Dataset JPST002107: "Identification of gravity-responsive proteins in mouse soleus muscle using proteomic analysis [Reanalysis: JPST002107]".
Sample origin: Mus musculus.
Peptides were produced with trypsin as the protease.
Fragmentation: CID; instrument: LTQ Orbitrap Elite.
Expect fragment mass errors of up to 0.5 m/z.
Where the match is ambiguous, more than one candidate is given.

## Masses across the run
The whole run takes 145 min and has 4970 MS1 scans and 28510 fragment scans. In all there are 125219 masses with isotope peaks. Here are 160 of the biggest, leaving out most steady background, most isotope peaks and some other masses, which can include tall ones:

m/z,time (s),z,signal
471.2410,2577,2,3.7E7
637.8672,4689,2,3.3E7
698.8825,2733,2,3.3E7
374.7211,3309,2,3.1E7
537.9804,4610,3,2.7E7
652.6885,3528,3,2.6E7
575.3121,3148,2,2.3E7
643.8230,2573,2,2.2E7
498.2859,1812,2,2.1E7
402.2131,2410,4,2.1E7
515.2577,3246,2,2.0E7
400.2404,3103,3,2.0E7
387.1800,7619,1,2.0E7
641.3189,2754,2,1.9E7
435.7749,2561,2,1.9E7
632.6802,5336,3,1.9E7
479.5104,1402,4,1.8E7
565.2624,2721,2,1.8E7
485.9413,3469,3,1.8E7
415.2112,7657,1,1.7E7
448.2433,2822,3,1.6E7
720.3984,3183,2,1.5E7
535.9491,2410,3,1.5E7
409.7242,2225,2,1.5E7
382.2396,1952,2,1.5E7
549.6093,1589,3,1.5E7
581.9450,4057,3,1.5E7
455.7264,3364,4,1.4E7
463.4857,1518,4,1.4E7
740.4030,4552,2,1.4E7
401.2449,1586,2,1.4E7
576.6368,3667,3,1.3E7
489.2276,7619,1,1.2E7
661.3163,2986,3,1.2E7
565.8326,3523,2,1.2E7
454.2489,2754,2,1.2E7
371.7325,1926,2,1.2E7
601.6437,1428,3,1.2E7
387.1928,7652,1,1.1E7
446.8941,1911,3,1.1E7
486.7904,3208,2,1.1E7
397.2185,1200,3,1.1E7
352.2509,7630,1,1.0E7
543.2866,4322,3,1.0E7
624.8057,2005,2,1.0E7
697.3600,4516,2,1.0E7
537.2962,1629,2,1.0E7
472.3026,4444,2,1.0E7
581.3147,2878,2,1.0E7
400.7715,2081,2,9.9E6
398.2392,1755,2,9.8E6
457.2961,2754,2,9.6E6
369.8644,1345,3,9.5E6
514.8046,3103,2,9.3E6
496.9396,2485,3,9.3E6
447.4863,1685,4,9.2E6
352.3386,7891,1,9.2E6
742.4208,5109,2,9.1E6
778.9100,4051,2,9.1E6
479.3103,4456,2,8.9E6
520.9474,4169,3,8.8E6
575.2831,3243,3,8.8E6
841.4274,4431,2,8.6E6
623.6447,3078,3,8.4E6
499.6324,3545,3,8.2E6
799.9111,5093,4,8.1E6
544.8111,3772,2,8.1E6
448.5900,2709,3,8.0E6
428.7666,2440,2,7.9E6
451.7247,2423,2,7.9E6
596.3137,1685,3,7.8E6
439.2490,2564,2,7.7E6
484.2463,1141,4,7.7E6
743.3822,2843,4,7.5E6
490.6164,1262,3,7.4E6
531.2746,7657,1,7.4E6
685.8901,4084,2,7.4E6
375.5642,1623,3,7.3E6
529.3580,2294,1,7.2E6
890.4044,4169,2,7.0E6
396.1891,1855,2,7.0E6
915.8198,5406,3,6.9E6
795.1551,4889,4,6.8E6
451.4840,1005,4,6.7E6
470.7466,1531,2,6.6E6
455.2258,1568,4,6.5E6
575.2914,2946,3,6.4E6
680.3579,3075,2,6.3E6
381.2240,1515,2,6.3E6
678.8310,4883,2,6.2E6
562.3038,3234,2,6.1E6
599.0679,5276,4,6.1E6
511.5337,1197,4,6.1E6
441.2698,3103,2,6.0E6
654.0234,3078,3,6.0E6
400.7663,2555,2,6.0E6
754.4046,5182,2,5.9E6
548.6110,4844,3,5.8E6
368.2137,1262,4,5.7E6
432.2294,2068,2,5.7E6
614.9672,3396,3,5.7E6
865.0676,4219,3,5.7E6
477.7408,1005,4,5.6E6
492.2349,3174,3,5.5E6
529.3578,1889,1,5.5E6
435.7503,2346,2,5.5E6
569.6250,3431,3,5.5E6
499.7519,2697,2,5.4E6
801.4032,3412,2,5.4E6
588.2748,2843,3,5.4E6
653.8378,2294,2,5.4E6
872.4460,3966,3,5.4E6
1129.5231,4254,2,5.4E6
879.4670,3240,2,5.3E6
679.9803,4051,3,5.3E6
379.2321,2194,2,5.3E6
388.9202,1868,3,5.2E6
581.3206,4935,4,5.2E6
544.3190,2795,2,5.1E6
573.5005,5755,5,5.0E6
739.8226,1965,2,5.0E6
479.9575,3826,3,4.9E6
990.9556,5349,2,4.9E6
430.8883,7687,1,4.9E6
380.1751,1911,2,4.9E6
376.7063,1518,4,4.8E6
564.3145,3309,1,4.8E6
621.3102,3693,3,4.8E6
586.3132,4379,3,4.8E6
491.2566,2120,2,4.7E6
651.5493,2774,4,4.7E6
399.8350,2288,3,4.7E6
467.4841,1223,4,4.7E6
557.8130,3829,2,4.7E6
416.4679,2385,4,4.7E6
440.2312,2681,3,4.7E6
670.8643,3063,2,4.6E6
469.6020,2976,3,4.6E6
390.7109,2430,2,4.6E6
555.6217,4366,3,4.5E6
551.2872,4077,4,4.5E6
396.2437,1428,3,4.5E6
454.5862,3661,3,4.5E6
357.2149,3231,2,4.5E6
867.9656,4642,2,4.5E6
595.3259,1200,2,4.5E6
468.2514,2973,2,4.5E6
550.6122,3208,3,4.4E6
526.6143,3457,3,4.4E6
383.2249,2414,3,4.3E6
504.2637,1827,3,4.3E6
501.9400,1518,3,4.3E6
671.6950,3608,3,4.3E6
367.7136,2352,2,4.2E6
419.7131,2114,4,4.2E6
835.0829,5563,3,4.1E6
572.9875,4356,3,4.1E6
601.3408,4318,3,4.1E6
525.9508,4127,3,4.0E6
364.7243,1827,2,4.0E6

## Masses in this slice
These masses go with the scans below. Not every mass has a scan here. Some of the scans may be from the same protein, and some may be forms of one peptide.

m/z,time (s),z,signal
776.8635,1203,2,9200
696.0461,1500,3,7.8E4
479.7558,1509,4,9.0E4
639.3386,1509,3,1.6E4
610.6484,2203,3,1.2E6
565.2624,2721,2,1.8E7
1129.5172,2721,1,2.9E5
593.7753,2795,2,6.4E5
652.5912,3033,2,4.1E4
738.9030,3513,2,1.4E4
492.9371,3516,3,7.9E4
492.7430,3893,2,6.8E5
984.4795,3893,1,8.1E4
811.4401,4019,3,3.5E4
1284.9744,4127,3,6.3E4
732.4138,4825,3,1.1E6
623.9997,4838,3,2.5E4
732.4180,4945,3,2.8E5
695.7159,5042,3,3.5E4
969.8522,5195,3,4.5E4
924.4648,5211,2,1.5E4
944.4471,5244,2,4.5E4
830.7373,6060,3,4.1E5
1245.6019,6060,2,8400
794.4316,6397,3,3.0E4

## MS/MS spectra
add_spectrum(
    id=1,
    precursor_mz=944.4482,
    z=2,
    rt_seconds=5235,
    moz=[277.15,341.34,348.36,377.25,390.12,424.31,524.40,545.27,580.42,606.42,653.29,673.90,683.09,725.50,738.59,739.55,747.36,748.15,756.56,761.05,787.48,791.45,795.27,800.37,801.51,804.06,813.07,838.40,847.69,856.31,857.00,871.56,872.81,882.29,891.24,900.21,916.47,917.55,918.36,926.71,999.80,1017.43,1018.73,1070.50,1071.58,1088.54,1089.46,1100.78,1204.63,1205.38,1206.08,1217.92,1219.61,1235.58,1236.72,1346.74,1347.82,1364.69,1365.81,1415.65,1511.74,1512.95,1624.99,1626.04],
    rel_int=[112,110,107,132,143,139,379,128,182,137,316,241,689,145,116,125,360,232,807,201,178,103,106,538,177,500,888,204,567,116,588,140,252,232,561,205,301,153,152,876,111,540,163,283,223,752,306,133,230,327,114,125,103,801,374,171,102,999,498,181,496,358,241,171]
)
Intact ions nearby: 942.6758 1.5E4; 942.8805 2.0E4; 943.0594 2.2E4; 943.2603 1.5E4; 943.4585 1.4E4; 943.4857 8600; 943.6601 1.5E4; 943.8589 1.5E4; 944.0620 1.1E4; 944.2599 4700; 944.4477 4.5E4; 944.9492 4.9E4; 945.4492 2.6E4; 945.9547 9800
Peaks accounted for:
y4	377.25
y5	524.40
y6	653.29
y7	800.37
y8	871.56
y12	1415.65
b6	787.48
b7	916.47
b8	1017.43
b9	1088.54
b10	1235.58
b11	1364.69
b11 2+	683.09
b12	1511.74
b12 2+	756.56
b13 2+	813.07
b9-H2O	1070.50
b11-H2O	1346.74
y7 isotope	801.51
b7 isotope	917.55
b9-H2O isotope	1071.58
b9 isotope	1089.46
b10 isotope	1236.72
b11-H2O isotope	1347.82
b11 isotope	1365.81
Call: ELTEEK[Carbamidomethyl]ETAFEFLSSA
Certainty: outside chance
Close rivals: ELTEE[Carbamidomethyl]KETAFEFLSSA (outside chance); [Carbamidomethyl]-ELTEEKETAFEFLSSA (outside chance)
From: Malate dehydrogenase, cytoplasmic (Mdh1, P14152), if the peptide is right

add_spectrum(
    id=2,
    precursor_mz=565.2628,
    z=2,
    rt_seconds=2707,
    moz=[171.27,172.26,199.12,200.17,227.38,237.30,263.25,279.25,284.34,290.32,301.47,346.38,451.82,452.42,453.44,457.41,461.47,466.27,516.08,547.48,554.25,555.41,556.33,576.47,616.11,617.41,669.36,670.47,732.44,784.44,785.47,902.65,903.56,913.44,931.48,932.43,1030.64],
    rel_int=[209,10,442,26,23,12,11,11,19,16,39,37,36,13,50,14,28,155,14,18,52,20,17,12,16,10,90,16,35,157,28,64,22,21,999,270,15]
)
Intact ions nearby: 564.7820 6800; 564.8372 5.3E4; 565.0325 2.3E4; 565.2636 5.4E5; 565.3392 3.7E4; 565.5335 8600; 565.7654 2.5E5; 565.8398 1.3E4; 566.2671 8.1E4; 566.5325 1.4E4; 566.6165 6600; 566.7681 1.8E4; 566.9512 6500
Peaks accounted for:
y3	453.44
y4	554.25
y5	669.36
y6	784.44
y7	931.48
y7 2+	466.27
b2	199.12
b3	346.38
b4	461.47
y7-H2O	913.44
a2	171.27
y4 isotope	555.41
y5 isotope	670.47
y6 isotope	785.47
y7 isotope	932.43
Call: VVFDDTYDR
Certainty: secure
From: Carbonic anhydrase 3 (Ca3, P16015)

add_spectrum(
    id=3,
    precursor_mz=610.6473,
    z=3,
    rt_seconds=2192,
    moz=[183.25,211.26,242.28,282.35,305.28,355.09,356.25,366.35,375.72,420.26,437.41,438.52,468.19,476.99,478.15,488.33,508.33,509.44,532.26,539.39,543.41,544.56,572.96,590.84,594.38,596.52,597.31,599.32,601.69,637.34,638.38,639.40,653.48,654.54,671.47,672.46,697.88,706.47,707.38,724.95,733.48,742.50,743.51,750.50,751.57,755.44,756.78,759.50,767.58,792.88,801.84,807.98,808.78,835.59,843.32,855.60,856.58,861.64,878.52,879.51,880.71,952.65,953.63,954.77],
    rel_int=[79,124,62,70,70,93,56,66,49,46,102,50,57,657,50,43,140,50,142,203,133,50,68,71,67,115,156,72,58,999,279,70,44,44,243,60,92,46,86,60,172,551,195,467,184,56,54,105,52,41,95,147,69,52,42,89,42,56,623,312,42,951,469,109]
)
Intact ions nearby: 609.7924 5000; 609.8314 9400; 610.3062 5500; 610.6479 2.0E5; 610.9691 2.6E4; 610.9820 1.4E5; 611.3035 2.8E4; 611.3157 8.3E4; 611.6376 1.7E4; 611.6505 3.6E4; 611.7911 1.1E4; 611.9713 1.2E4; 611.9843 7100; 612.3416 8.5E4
Peaks accounted for:
y5	543.41
y6	671.47
y7	742.50
y8	855.60
y9	952.65
y9 2+	476.99
y11 2+	597.31
y15 2+	801.84
b3	366.35
b4	437.41
b5	508.33
b6	637.34
b7	750.50
b8	878.52
b9 2+	488.33
b2-H2O	211.26
b4-NH3	420.26
b5 isotope	509.44
y5 isotope	544.56
b6 isotope	638.38
y6 isotope	672.46
y7 isotope	743.51
b7 isotope	751.57
b8 isotope	879.51
y9 isotope	953.63
Call: [Carbamyl]-GQHAAEIQPLAQSHATK
Certainty: favoured
From: Myoglobin (Mb, P04247), if the peptide is right

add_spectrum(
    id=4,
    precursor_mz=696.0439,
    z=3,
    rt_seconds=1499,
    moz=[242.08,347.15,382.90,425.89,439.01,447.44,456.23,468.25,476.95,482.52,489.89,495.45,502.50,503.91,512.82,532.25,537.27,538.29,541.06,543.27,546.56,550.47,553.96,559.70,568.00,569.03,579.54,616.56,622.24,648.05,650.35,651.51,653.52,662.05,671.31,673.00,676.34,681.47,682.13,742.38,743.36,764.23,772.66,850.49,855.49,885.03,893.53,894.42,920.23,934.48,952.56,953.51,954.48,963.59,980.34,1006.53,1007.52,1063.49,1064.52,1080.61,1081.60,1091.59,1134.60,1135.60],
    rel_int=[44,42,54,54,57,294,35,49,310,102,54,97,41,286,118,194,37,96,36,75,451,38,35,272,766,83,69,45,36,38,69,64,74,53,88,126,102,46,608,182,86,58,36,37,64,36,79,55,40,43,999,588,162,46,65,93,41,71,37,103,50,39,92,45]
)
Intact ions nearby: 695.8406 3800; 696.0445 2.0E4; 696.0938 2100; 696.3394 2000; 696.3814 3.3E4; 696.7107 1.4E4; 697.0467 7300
Peaks accounted for:
y4	456.23
y5	543.27
y6	671.31
y7	742.38
y8	855.49
y9	952.56
y9 2+	476.95
y10	1080.61
y12 2+	662.05
b6 2+	347.15
b8	893.53
b8 2+	447.44
b9	1006.53
b9 2+	503.91
b10	1134.60
b10 2+	568.00
b11 2+	616.56
b12 2+	673.00
b14 2+	772.66
y9-H2O	934.48
b6-NH3	676.34
y10-NH3 2+ or y10-H2O 2+	532.25
y7 isotope	743.36
b8 isotope	894.42
y9 isotope	953.51
b9 isotope	1007.52
y10 isotope	1081.60
b10 isotope	1135.60
Call: [Carbamyl]-KKGQHAAEIQPLAQSHATK
Certainty: favoured
Close rivals: K[Carbamyl]KGQHAAEIQPLAQSHATK (outside chance); KK[Carbamyl]GQHAAEIQPLAQSHATK (outside chance)
From: Myoglobin (Mb, P04247)

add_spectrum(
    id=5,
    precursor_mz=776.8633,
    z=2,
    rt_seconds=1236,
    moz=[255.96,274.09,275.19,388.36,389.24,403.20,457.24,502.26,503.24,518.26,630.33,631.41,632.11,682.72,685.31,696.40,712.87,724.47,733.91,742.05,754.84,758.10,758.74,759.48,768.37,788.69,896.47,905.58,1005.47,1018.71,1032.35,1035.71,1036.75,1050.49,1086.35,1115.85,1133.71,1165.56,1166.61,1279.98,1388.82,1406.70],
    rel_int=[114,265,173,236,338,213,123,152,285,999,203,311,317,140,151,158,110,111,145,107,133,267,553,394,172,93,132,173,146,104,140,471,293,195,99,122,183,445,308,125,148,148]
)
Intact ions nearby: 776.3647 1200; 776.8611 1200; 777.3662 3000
Peaks accounted for:
y3	388.36
y4	503.24
y9	1035.71
b2	274.09
b3	403.20
b4	518.26
b9	1050.49
b10	1165.56
b12	1406.70
y10-NH3	1133.71
b2-H2O	255.96
b9-H2O	1032.35
b5-H2O or y11-H2O 2+	631.41
b6-H2O or y7-NH3	759.48
y9 isotope	1036.75
b10 isotope	1166.61
Call: [Carbamidomethyl]-SEEDMKGSEDLKK
Certainty: favoured
From: Myoglobin (Mb, P04247), if the peptide is right

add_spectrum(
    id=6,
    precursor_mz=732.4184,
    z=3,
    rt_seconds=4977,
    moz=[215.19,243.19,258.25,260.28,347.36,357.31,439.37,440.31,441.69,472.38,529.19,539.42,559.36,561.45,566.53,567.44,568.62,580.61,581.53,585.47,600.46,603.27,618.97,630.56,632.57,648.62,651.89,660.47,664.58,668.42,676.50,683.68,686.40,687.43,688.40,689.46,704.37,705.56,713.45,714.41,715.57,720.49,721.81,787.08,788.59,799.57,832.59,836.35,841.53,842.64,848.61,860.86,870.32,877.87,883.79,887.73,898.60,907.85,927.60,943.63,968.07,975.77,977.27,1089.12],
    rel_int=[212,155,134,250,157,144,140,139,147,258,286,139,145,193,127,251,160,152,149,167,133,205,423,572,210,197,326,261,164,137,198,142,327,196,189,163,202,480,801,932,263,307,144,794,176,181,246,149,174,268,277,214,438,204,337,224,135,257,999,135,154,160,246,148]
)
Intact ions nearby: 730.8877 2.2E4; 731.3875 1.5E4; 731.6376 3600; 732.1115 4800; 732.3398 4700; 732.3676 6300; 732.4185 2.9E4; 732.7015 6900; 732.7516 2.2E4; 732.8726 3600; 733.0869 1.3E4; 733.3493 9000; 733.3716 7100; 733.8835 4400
Peaks accounted for: no ion series assigned
Call: not identified

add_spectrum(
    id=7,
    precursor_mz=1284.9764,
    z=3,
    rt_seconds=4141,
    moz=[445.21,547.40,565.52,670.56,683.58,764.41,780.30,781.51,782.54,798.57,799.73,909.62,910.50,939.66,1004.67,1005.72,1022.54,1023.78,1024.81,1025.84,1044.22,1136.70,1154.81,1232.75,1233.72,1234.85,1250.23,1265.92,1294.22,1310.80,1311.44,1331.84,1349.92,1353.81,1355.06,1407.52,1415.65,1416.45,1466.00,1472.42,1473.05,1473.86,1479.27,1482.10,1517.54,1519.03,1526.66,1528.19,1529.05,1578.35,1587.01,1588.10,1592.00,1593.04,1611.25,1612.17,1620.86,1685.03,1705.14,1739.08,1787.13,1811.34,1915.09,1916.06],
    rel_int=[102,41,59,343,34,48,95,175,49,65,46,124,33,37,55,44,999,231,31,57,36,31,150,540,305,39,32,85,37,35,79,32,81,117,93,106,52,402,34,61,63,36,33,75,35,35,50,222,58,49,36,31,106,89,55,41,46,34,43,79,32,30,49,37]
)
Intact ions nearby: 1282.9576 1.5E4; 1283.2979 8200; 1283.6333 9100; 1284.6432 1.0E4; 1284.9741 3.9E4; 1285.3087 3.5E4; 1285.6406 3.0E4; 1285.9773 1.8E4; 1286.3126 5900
Peaks accounted for:
y4	445.21
y6	670.56
y7	798.57
y10	1154.81
y12	1353.81
y13	1482.10
y15	1739.08
y23 2+	1310.80
y26 2+	1472.42
b9	909.62
b12	1232.75
b15	1587.01
b18	1915.09
b23 2+	1250.23
b25 2+	1349.92
b28 2+	1528.19
b29 2+	1592.00
y7-NH3	781.51
y11-NH3	1265.92
b10-H2O	1004.67
b28-H2O 2+	1519.03
y7-NH3 isotope	782.54
b9 isotope	910.50
b12 isotope	1233.72
b15 isotope	1588.10
b18 isotope	1916.06
Call: KGSPDQPQALPLPEQAQEQAQEQAQEQVQPKPLES via the M+1 peak
Certainty: uncertain
Close rivals: KGSPDQPQ[Deamidated]ALPLPEQAQEQAQEQAQEQVQPKPLES (outside chance); KGSPDQPQALPLPEQAQ[Deamidated]EQAQEQAQEQVQPKPLES (outside chance); KGSPDQPQALPLPEQ[Deamidated]AQEQAQEQAQEQVQPKPLES (outside chance)
From: Apolipoprotein A-IV (Apoa4, P06728), if the peptide is right

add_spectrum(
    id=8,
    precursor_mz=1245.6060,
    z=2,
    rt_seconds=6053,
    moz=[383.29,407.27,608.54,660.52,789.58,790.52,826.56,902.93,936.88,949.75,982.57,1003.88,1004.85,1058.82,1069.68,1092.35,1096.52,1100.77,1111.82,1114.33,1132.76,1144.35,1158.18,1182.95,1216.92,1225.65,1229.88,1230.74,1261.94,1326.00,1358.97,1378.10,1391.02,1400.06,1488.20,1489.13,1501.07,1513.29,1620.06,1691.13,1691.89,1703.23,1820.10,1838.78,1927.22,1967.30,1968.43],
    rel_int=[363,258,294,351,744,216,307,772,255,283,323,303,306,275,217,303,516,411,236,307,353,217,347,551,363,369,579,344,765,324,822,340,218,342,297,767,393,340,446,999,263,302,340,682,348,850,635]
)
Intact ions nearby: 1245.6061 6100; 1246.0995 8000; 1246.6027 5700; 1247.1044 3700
Peaks accounted for:
y11	1229.88
y12	1358.97
b6	660.52
b7	789.58
b8	902.93
b9	1003.88
b10	1132.76
b11	1261.94
b14	1620.06
b15	1691.13
b17	1967.30
b13-H2O	1501.07
b16-H2O	1820.10
b7 isotope	790.52
y11 isotope	1230.74
b17 isotope	1968.43
Call: MDLTAKELTEEKETAFEFLSSA
Certainty: probable
From: Malate dehydrogenase, cytoplasmic (Mdh1, P14152)

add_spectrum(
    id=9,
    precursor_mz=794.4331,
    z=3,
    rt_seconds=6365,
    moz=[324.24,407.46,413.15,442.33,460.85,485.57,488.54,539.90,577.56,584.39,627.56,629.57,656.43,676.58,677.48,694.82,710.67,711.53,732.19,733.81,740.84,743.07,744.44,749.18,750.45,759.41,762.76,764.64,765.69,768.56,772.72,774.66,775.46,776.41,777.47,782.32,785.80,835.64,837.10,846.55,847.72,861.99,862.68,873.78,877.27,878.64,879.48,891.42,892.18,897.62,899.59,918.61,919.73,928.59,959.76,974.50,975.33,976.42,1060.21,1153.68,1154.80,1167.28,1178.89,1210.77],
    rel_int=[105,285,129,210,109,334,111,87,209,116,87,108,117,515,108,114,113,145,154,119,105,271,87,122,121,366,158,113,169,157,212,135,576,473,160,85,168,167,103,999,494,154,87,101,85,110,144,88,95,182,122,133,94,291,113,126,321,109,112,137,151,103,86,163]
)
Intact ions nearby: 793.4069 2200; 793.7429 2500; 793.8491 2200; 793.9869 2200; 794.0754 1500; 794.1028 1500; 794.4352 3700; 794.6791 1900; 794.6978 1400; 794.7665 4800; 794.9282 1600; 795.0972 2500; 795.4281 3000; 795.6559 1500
Peaks accounted for:
y3	407.46
y5	577.56
y6	676.58
y7	775.46
y8	846.55
y9	959.76
y14 2+	743.07
y17 2+	899.59
b5	584.39
b8	897.62
b10	1153.68
b14 2+	768.56
b8-H2O	879.48
y6 isotope	677.48
y8 isotope	847.72
Call: YN[Deamidated]TFGEALKQPDGIAVVGIFLK
Certainty: uncertain
Close rivals: YNTFGEALKQ[Deamidated]PDGIAVVGIFLK (outside chance)
From: Carbonic anhydrase 3 (Ca3, P16015), if the peptide is right

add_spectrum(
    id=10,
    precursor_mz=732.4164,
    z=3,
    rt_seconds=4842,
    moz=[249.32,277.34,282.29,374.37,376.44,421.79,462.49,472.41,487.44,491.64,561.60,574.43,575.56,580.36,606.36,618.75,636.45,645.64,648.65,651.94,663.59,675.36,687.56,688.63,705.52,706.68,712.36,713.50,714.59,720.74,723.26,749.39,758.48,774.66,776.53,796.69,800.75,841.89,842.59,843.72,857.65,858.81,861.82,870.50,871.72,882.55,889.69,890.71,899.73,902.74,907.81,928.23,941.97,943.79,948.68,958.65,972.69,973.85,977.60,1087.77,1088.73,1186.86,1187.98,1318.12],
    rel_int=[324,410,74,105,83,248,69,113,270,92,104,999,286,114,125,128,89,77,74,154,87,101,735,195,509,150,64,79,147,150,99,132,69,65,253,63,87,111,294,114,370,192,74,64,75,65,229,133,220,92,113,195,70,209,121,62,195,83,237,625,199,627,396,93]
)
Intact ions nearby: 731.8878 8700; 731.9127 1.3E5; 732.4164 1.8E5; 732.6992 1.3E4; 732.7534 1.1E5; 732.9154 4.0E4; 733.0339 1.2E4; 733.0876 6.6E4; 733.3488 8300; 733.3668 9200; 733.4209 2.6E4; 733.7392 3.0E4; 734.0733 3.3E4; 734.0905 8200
Peaks accounted for:
y4	462.49
y6	648.65
y7	705.52
y8	842.59
y8 2+	421.79
y9	943.79
y9 2+	472.41
y14 2+	749.39
y16 2+	841.89
y18 2+	948.68
b14 2+	774.66
y7-H2O	687.56
b2-H2O	282.29
y7-H2O isotope	688.63
y7 isotope	706.68
y8 isotope	843.72
Call: [Carbamidomethyl]-ELVDGKLILTLTHGSVVSTR
Certainty: outside chance
Close rivals: E[Carbamidomethyl]LVDGKLILTLTHGSVVSTR (outside chance)
From: Fatty acid-binding protein, heart (Fabp3, P11404), if the peptide is right

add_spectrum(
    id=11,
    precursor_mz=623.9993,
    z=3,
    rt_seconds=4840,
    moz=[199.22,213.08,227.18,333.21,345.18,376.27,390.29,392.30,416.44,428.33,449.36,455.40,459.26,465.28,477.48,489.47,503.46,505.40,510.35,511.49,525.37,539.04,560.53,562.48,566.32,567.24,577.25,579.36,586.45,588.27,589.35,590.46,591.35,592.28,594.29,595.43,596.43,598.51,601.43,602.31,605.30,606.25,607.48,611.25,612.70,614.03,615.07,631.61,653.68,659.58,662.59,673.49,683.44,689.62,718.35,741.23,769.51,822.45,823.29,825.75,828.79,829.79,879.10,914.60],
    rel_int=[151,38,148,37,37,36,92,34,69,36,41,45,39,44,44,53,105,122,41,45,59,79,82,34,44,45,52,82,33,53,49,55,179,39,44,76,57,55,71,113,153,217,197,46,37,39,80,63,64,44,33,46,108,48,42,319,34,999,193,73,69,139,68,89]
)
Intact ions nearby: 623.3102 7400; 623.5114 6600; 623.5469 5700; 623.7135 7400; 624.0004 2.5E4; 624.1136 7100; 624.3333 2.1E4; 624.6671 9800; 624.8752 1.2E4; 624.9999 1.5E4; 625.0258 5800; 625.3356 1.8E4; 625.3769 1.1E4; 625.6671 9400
Peaks accounted for: no ion series assigned
Call: no reliable match

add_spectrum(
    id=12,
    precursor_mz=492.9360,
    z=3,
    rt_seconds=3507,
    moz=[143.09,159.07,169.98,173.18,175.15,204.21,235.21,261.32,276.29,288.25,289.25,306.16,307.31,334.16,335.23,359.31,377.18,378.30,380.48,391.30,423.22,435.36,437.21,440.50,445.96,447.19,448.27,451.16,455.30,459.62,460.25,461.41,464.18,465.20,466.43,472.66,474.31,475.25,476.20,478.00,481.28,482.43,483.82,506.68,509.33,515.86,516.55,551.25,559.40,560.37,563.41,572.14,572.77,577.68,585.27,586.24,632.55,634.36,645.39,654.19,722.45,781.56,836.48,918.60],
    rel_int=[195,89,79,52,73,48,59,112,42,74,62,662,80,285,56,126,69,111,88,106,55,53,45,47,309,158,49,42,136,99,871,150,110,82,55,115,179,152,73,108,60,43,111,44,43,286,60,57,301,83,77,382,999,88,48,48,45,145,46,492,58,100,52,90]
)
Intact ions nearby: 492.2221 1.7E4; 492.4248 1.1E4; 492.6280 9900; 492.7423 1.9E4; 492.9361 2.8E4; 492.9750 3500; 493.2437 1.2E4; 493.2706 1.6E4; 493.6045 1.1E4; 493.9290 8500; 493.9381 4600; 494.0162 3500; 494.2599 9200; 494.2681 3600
Peaks accounted for:
y1	175.15
y2	288.25
y3	359.31
y4	460.25
y5	559.40
y6	722.45
y7	836.48
y9 2+	515.86
y10 2+	572.77
y11 2+	654.19
b2	334.16
b6 2+	378.30
b7	918.60
b7 2+	459.62
b8 2+	509.33
a1	143.09
a2	306.16
y4 isotope	461.41
y5 isotope	560.37
Call: [Carbamidomethyl]-LYLGHNYVTAIR
Certainty: probable
From: Serotransferrin (Tf, Q921I1)

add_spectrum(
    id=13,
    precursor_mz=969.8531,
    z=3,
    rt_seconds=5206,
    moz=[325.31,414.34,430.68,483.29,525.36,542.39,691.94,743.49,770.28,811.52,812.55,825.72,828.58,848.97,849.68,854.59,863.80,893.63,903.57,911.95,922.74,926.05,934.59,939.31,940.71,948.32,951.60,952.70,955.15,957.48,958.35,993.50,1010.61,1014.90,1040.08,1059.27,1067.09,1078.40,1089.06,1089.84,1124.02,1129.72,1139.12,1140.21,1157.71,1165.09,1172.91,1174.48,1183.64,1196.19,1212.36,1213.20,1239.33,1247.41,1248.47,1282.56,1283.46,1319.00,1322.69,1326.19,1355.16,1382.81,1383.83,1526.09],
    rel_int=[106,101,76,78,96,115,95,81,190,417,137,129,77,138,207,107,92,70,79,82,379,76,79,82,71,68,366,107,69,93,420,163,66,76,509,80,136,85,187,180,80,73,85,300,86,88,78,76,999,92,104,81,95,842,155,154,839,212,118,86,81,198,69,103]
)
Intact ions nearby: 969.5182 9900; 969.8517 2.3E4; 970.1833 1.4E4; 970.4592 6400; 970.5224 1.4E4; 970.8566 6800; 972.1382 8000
Peaks accounted for: no ion series assigned
Call: unknown

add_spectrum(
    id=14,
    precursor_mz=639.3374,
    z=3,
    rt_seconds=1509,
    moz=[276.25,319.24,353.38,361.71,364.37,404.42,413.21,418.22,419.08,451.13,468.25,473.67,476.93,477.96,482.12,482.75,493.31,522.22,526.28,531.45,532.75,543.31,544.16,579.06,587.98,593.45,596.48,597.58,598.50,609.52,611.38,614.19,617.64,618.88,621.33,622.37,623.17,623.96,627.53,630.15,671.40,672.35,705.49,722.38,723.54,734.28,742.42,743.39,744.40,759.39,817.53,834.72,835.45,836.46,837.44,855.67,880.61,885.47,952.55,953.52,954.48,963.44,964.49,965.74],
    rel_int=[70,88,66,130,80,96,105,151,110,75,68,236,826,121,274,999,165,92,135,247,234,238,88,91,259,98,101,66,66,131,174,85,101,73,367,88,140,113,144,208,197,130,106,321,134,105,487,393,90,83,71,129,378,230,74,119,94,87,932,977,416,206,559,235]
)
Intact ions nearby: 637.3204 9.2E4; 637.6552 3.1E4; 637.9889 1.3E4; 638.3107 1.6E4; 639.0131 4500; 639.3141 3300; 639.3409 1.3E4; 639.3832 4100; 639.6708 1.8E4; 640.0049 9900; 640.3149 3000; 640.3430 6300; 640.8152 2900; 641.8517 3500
Peaks accounted for:
y3	319.24
y5	543.31
y6	671.40
y7	742.42
y9	952.55
y9 2+	476.93
b4	451.13
b6	593.45
b7	722.38
b7 2+	361.71
b8	835.45
b8 2+	418.22
b9	964.49
b9 2+	482.75
b10 2+	531.45
b11 2+	587.98
y5-NH3	526.28
b8-H2O	817.53
b17 2+ or y17-H2O 2+	885.47
y5 isotope	544.16
b7 isotope	723.54
b8 isotope	836.46
Call: KGQHAAEIQ[Deamidated]PLAQSHATK
Certainty: secure
From: Myoglobin (Mb, P04247)

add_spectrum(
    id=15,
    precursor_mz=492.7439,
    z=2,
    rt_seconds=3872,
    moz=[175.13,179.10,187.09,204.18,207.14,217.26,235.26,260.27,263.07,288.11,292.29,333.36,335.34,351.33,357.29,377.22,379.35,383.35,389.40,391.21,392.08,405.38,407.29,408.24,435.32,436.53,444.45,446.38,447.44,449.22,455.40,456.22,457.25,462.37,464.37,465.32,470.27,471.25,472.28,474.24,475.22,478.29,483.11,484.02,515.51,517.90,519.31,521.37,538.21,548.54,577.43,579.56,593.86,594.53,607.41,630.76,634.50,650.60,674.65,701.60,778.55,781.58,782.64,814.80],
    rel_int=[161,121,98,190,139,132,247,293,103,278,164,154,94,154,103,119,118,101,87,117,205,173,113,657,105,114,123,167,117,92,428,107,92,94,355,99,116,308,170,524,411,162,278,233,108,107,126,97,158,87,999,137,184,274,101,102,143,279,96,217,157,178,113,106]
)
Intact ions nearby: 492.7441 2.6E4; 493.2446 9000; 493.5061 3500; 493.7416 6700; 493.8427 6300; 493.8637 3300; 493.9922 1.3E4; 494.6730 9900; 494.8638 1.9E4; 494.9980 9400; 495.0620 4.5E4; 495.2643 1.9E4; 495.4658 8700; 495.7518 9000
Peaks accounted for:
y2	204.18
y3	351.33
y4	408.24
y5	521.37
y6	650.60
y7	778.55
b1	207.14
b2	335.34
b3	464.37
b4	577.43
b5	634.50
b6	781.58
b7 2+	455.40
y3-H2O	333.36
b3-H2O	446.38
a1	179.10
b3 isotope	465.32
b6 isotope	782.64
Call: [Carbamyl]-YKELGFQG
Certainty: probable
From: Myoglobin (Mb, P04247)

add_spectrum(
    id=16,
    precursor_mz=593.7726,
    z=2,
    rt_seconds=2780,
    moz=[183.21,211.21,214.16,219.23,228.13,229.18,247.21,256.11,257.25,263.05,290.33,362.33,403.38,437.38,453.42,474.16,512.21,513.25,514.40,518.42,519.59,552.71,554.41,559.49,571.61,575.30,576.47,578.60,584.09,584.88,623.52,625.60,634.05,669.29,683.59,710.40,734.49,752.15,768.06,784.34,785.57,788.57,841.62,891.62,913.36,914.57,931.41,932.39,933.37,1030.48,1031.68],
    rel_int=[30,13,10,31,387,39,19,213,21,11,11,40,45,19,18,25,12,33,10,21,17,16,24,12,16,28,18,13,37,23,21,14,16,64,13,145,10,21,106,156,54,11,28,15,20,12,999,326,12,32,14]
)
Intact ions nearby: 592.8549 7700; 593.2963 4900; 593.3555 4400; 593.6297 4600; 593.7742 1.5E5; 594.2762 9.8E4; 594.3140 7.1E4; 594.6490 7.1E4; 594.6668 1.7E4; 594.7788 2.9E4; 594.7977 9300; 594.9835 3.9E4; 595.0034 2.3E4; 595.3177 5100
Relative to scan 2, this peptide measures about 57.02 Da heavier. Shared peaks include that scan's y4, y5, y6 and y7. Shifted by that mass: that scan's b2 to 256.11, b3 to 403.38, b4 to 518.42.
Peaks accounted for:
y4	554.41
y5	669.29
y6	784.34
y7	931.41
y8	1030.48
b2	256.11
b3	403.38
b4	518.42
y7-H2O	913.36
a2	228.13
y7 isotope	932.39
Call: [Carbamidomethyl]-VVFDDTYDR
Certainty: favoured
From: Carbonic anhydrase 3 (Ca3, P16015), if the peptide is right

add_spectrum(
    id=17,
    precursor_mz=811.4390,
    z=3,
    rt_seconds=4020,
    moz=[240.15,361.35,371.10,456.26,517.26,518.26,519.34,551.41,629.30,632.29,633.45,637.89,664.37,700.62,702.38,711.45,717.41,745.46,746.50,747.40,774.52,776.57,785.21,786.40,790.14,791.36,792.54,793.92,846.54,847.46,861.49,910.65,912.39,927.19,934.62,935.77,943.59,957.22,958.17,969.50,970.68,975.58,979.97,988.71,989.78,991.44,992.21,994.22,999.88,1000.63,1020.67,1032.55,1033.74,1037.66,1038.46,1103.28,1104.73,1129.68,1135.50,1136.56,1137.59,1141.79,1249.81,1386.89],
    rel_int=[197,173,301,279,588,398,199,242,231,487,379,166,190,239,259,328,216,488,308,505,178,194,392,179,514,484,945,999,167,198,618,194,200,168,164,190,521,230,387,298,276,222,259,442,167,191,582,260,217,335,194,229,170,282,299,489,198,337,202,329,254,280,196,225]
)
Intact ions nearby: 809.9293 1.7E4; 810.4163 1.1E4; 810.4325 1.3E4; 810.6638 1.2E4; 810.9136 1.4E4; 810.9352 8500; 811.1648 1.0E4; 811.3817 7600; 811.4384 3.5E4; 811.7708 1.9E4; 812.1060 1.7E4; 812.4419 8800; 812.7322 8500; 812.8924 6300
Peaks accounted for:
y3	361.35
y7	747.40
y8	861.49
y9	1032.55
y11 2+	637.89
y20 2+	1103.28
b5	517.26
b18 2+	979.97
y4-H2O	456.26
y9 isotope	1033.74
Call: QVASMTKPTTIIEK[Carbamyl]NGDTITIK
Certainty: uncertain
From: Fatty acid-binding protein, heart (Fabp3, P11404), if the peptide is right

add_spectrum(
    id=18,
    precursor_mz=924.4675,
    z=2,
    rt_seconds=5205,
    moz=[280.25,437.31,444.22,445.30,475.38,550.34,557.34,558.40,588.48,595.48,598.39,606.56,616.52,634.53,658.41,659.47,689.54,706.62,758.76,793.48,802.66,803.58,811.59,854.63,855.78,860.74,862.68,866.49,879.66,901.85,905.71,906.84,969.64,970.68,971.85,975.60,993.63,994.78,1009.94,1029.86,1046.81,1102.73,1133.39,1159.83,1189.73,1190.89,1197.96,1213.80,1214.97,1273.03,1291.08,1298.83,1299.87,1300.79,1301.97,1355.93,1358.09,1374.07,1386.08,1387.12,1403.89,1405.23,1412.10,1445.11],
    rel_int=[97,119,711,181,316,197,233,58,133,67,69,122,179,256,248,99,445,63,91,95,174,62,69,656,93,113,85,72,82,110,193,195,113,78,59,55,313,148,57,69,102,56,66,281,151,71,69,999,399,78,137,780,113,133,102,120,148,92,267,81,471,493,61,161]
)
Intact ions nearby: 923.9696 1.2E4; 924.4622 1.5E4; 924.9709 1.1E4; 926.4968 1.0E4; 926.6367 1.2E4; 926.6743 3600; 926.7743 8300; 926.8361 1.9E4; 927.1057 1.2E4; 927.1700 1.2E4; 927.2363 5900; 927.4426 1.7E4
Peaks accounted for:
y4	444.22
y5	557.34
y6	658.41
y8	854.63
y9	969.64
y11	1213.80
y12	1300.79
y15 2+	758.76
b7	634.53
b10	993.63
b12	1189.73
b14	1403.89
y11-H2O 2+	598.39
b7-H2O	616.52
b10-H2O	975.60
a7	606.56
y4 isotope	445.30
y5 isotope	558.40
y6 isotope	659.47
y8 isotope	855.78
y9 isotope	970.68
b10 isotope	994.78
b12 isotope	1190.89
y11 isotope	1214.97
y12 isotope	1301.97
Call: AIFASGSPFDPVTLPDGR via the M+1 peak
Certainty: uncertain
From: NADP-dependent malic enzyme (Me1, P06801), if the peptide is right

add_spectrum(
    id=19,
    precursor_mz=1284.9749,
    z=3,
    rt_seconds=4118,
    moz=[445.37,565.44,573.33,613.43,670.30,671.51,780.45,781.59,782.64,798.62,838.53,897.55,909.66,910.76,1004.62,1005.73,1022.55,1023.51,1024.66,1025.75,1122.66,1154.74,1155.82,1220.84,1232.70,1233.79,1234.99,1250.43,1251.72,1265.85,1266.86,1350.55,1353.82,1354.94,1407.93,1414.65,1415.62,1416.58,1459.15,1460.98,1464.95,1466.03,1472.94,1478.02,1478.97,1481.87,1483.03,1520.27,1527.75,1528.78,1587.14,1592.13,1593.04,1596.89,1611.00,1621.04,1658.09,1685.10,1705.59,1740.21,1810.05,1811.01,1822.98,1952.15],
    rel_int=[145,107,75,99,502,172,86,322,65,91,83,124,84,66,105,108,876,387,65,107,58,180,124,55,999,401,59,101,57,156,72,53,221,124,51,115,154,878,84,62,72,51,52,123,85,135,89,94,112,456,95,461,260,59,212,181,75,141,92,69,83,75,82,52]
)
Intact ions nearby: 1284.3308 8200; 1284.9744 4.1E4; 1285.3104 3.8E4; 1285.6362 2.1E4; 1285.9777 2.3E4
Peaks accounted for:
y4	445.37
y5	573.33
y6	670.30
y7	798.62
y8	897.55
y9	1025.75
y10	1154.74
y12	1353.82
y13	1481.87
y14	1611.00
y16	1810.05
y25 2+	1415.62
b6	613.43
b8	838.53
b9	909.66
b12	1232.70
b16	1658.09
b23 2+	1250.43
b26 2+	1414.65
b28 2+	1527.75
b29 2+	1592.13
y7-H2O	780.45
y7-NH3	781.59
y13-NH3	1464.95
b10-H2O	1004.62
y7-NH3 isotope	782.64
y10 isotope	1155.82
b12 isotope	1233.79
y12 isotope	1354.94
y13-NH3 isotope	1466.03
y13 isotope	1483.03
y16 isotope	1811.01
Call: KGSPDQPQALPLPEQAQEQAQEQAQEQVQPKPLES via the M+1 peak
Certainty: favoured
Close rivals: KGSPDQPQALPLPEQAQEQAQ[Deamidated]EQAQEQVQPKPLES (outside chance)
From: Apolipoprotein A-IV (Apoa4, P06728), if the peptide is right

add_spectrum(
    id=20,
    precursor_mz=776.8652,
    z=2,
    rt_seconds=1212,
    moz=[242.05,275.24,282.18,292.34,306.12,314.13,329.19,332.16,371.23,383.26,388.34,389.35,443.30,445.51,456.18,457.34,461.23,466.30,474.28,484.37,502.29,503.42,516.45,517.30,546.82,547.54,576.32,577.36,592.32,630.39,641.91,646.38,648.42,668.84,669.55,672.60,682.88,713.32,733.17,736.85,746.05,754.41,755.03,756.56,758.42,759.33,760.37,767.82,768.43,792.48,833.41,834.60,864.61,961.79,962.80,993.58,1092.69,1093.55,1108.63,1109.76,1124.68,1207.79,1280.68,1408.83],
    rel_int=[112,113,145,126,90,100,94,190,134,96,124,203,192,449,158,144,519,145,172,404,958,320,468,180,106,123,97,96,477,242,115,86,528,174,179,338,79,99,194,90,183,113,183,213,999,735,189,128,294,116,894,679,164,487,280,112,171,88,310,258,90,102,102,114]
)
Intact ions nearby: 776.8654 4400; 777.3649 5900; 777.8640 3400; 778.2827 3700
Peaks accounted for:
y2	332.16
y3	445.51
y7	833.41
y8	961.79
y9	1092.69
y10	1207.79
y11 2+	668.84
b4	461.23
b5	592.32
b8	864.61
b9	993.58
b10	1108.63
b4-H2O	443.30
precursor-H2O 2+	767.82
y8 isotope	962.80
y9 isotope	1093.55
b10 isotope	1109.76
Call: SEEDMKGSEDLK[Carbamidomethyl]K
Certainty: uncertain
Close rivals: SEEDMKGSE[Carbamidomethyl]DLKK (outside chance); SEEDMKGSED[Carbamidomethyl]LKK (outside chance)
From: Myoglobin (Mb, P04247), if the peptide is right

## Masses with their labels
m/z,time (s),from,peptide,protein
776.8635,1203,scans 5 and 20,[Carbamidomethyl]-SEEDMKGSEDLKK (uncertain),"Mb, if the peptide is right"
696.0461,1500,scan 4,[Carbamyl]-KKGQHAAEIQPLAQSHATK (site uncertain),Mb
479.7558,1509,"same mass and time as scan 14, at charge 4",KGQHAAEIQ[Deamidated]PLAQSHATK,Mb
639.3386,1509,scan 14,KGQHAAEIQ[Deamidated]PLAQSHATK,Mb
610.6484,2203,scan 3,[Carbamyl]-GQHAAEIQPLAQSHATK (uncertain),"Mb, if the peptide is right"
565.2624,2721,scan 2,VVFDDTYDR,Ca3
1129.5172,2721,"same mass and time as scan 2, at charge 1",VVFDDTYDR,Ca3
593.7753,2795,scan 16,[Carbamidomethyl]-VVFDDTYDR (uncertain),"Ca3, if the peptide is right"
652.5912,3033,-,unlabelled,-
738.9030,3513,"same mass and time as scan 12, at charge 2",[Carbamidomethyl]-LYLGHNYVTAIR,Tf
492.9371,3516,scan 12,[Carbamidomethyl]-LYLGHNYVTAIR,Tf
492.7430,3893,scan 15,[Carbamyl]-YKELGFQG,Mb
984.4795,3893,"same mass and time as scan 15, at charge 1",[Carbamyl]-YKELGFQG,Mb
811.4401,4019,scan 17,QVASMTKPTTIIEK[Carbamyl]NGDTITIK (only a guess),"Fabp3, if the peptide is right"
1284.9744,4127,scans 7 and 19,KGSPDQPQALPLPEQAQEQAQEQAQEQVQPKPLES via the M+1 peak (uncertain),"Apoa4, if the peptide is right"
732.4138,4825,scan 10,[Carbamidomethyl]-ELVDGKLILTLTHGSVVSTR (only a guess),"Fabp3, if the peptide is right"
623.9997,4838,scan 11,unlabelled,-
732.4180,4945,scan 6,unlabelled,-
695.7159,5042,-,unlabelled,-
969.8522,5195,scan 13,unlabelled,-
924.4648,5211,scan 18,AIFASGSPFDPVTLPDGR via the M+1 peak (only a guess),"Me1, if the peptide is right"
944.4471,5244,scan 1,ELTEEK[Carbamidomethyl]ETAFEFLSSA (only a guess),"Mdh1, if the peptide is right"
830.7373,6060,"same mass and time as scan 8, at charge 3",MDLTAKELTEEKETAFEFLSSA,Mdh1
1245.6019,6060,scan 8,MDLTAKELTEEKETAFEFLSSA,Mdh1
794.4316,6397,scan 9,YN[Deamidated]TFGEALKQPDGIAVVGIFLK (only a guess),"Ca3, if the peptide is right"

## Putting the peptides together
- Scans 4, 14 and 15: 3 peptides of Myoglobin (Mb, P04247). These scans cover residues 79-97 and 147-154 of its 154 residues. Scans 3, 5 and 20 may belong here too.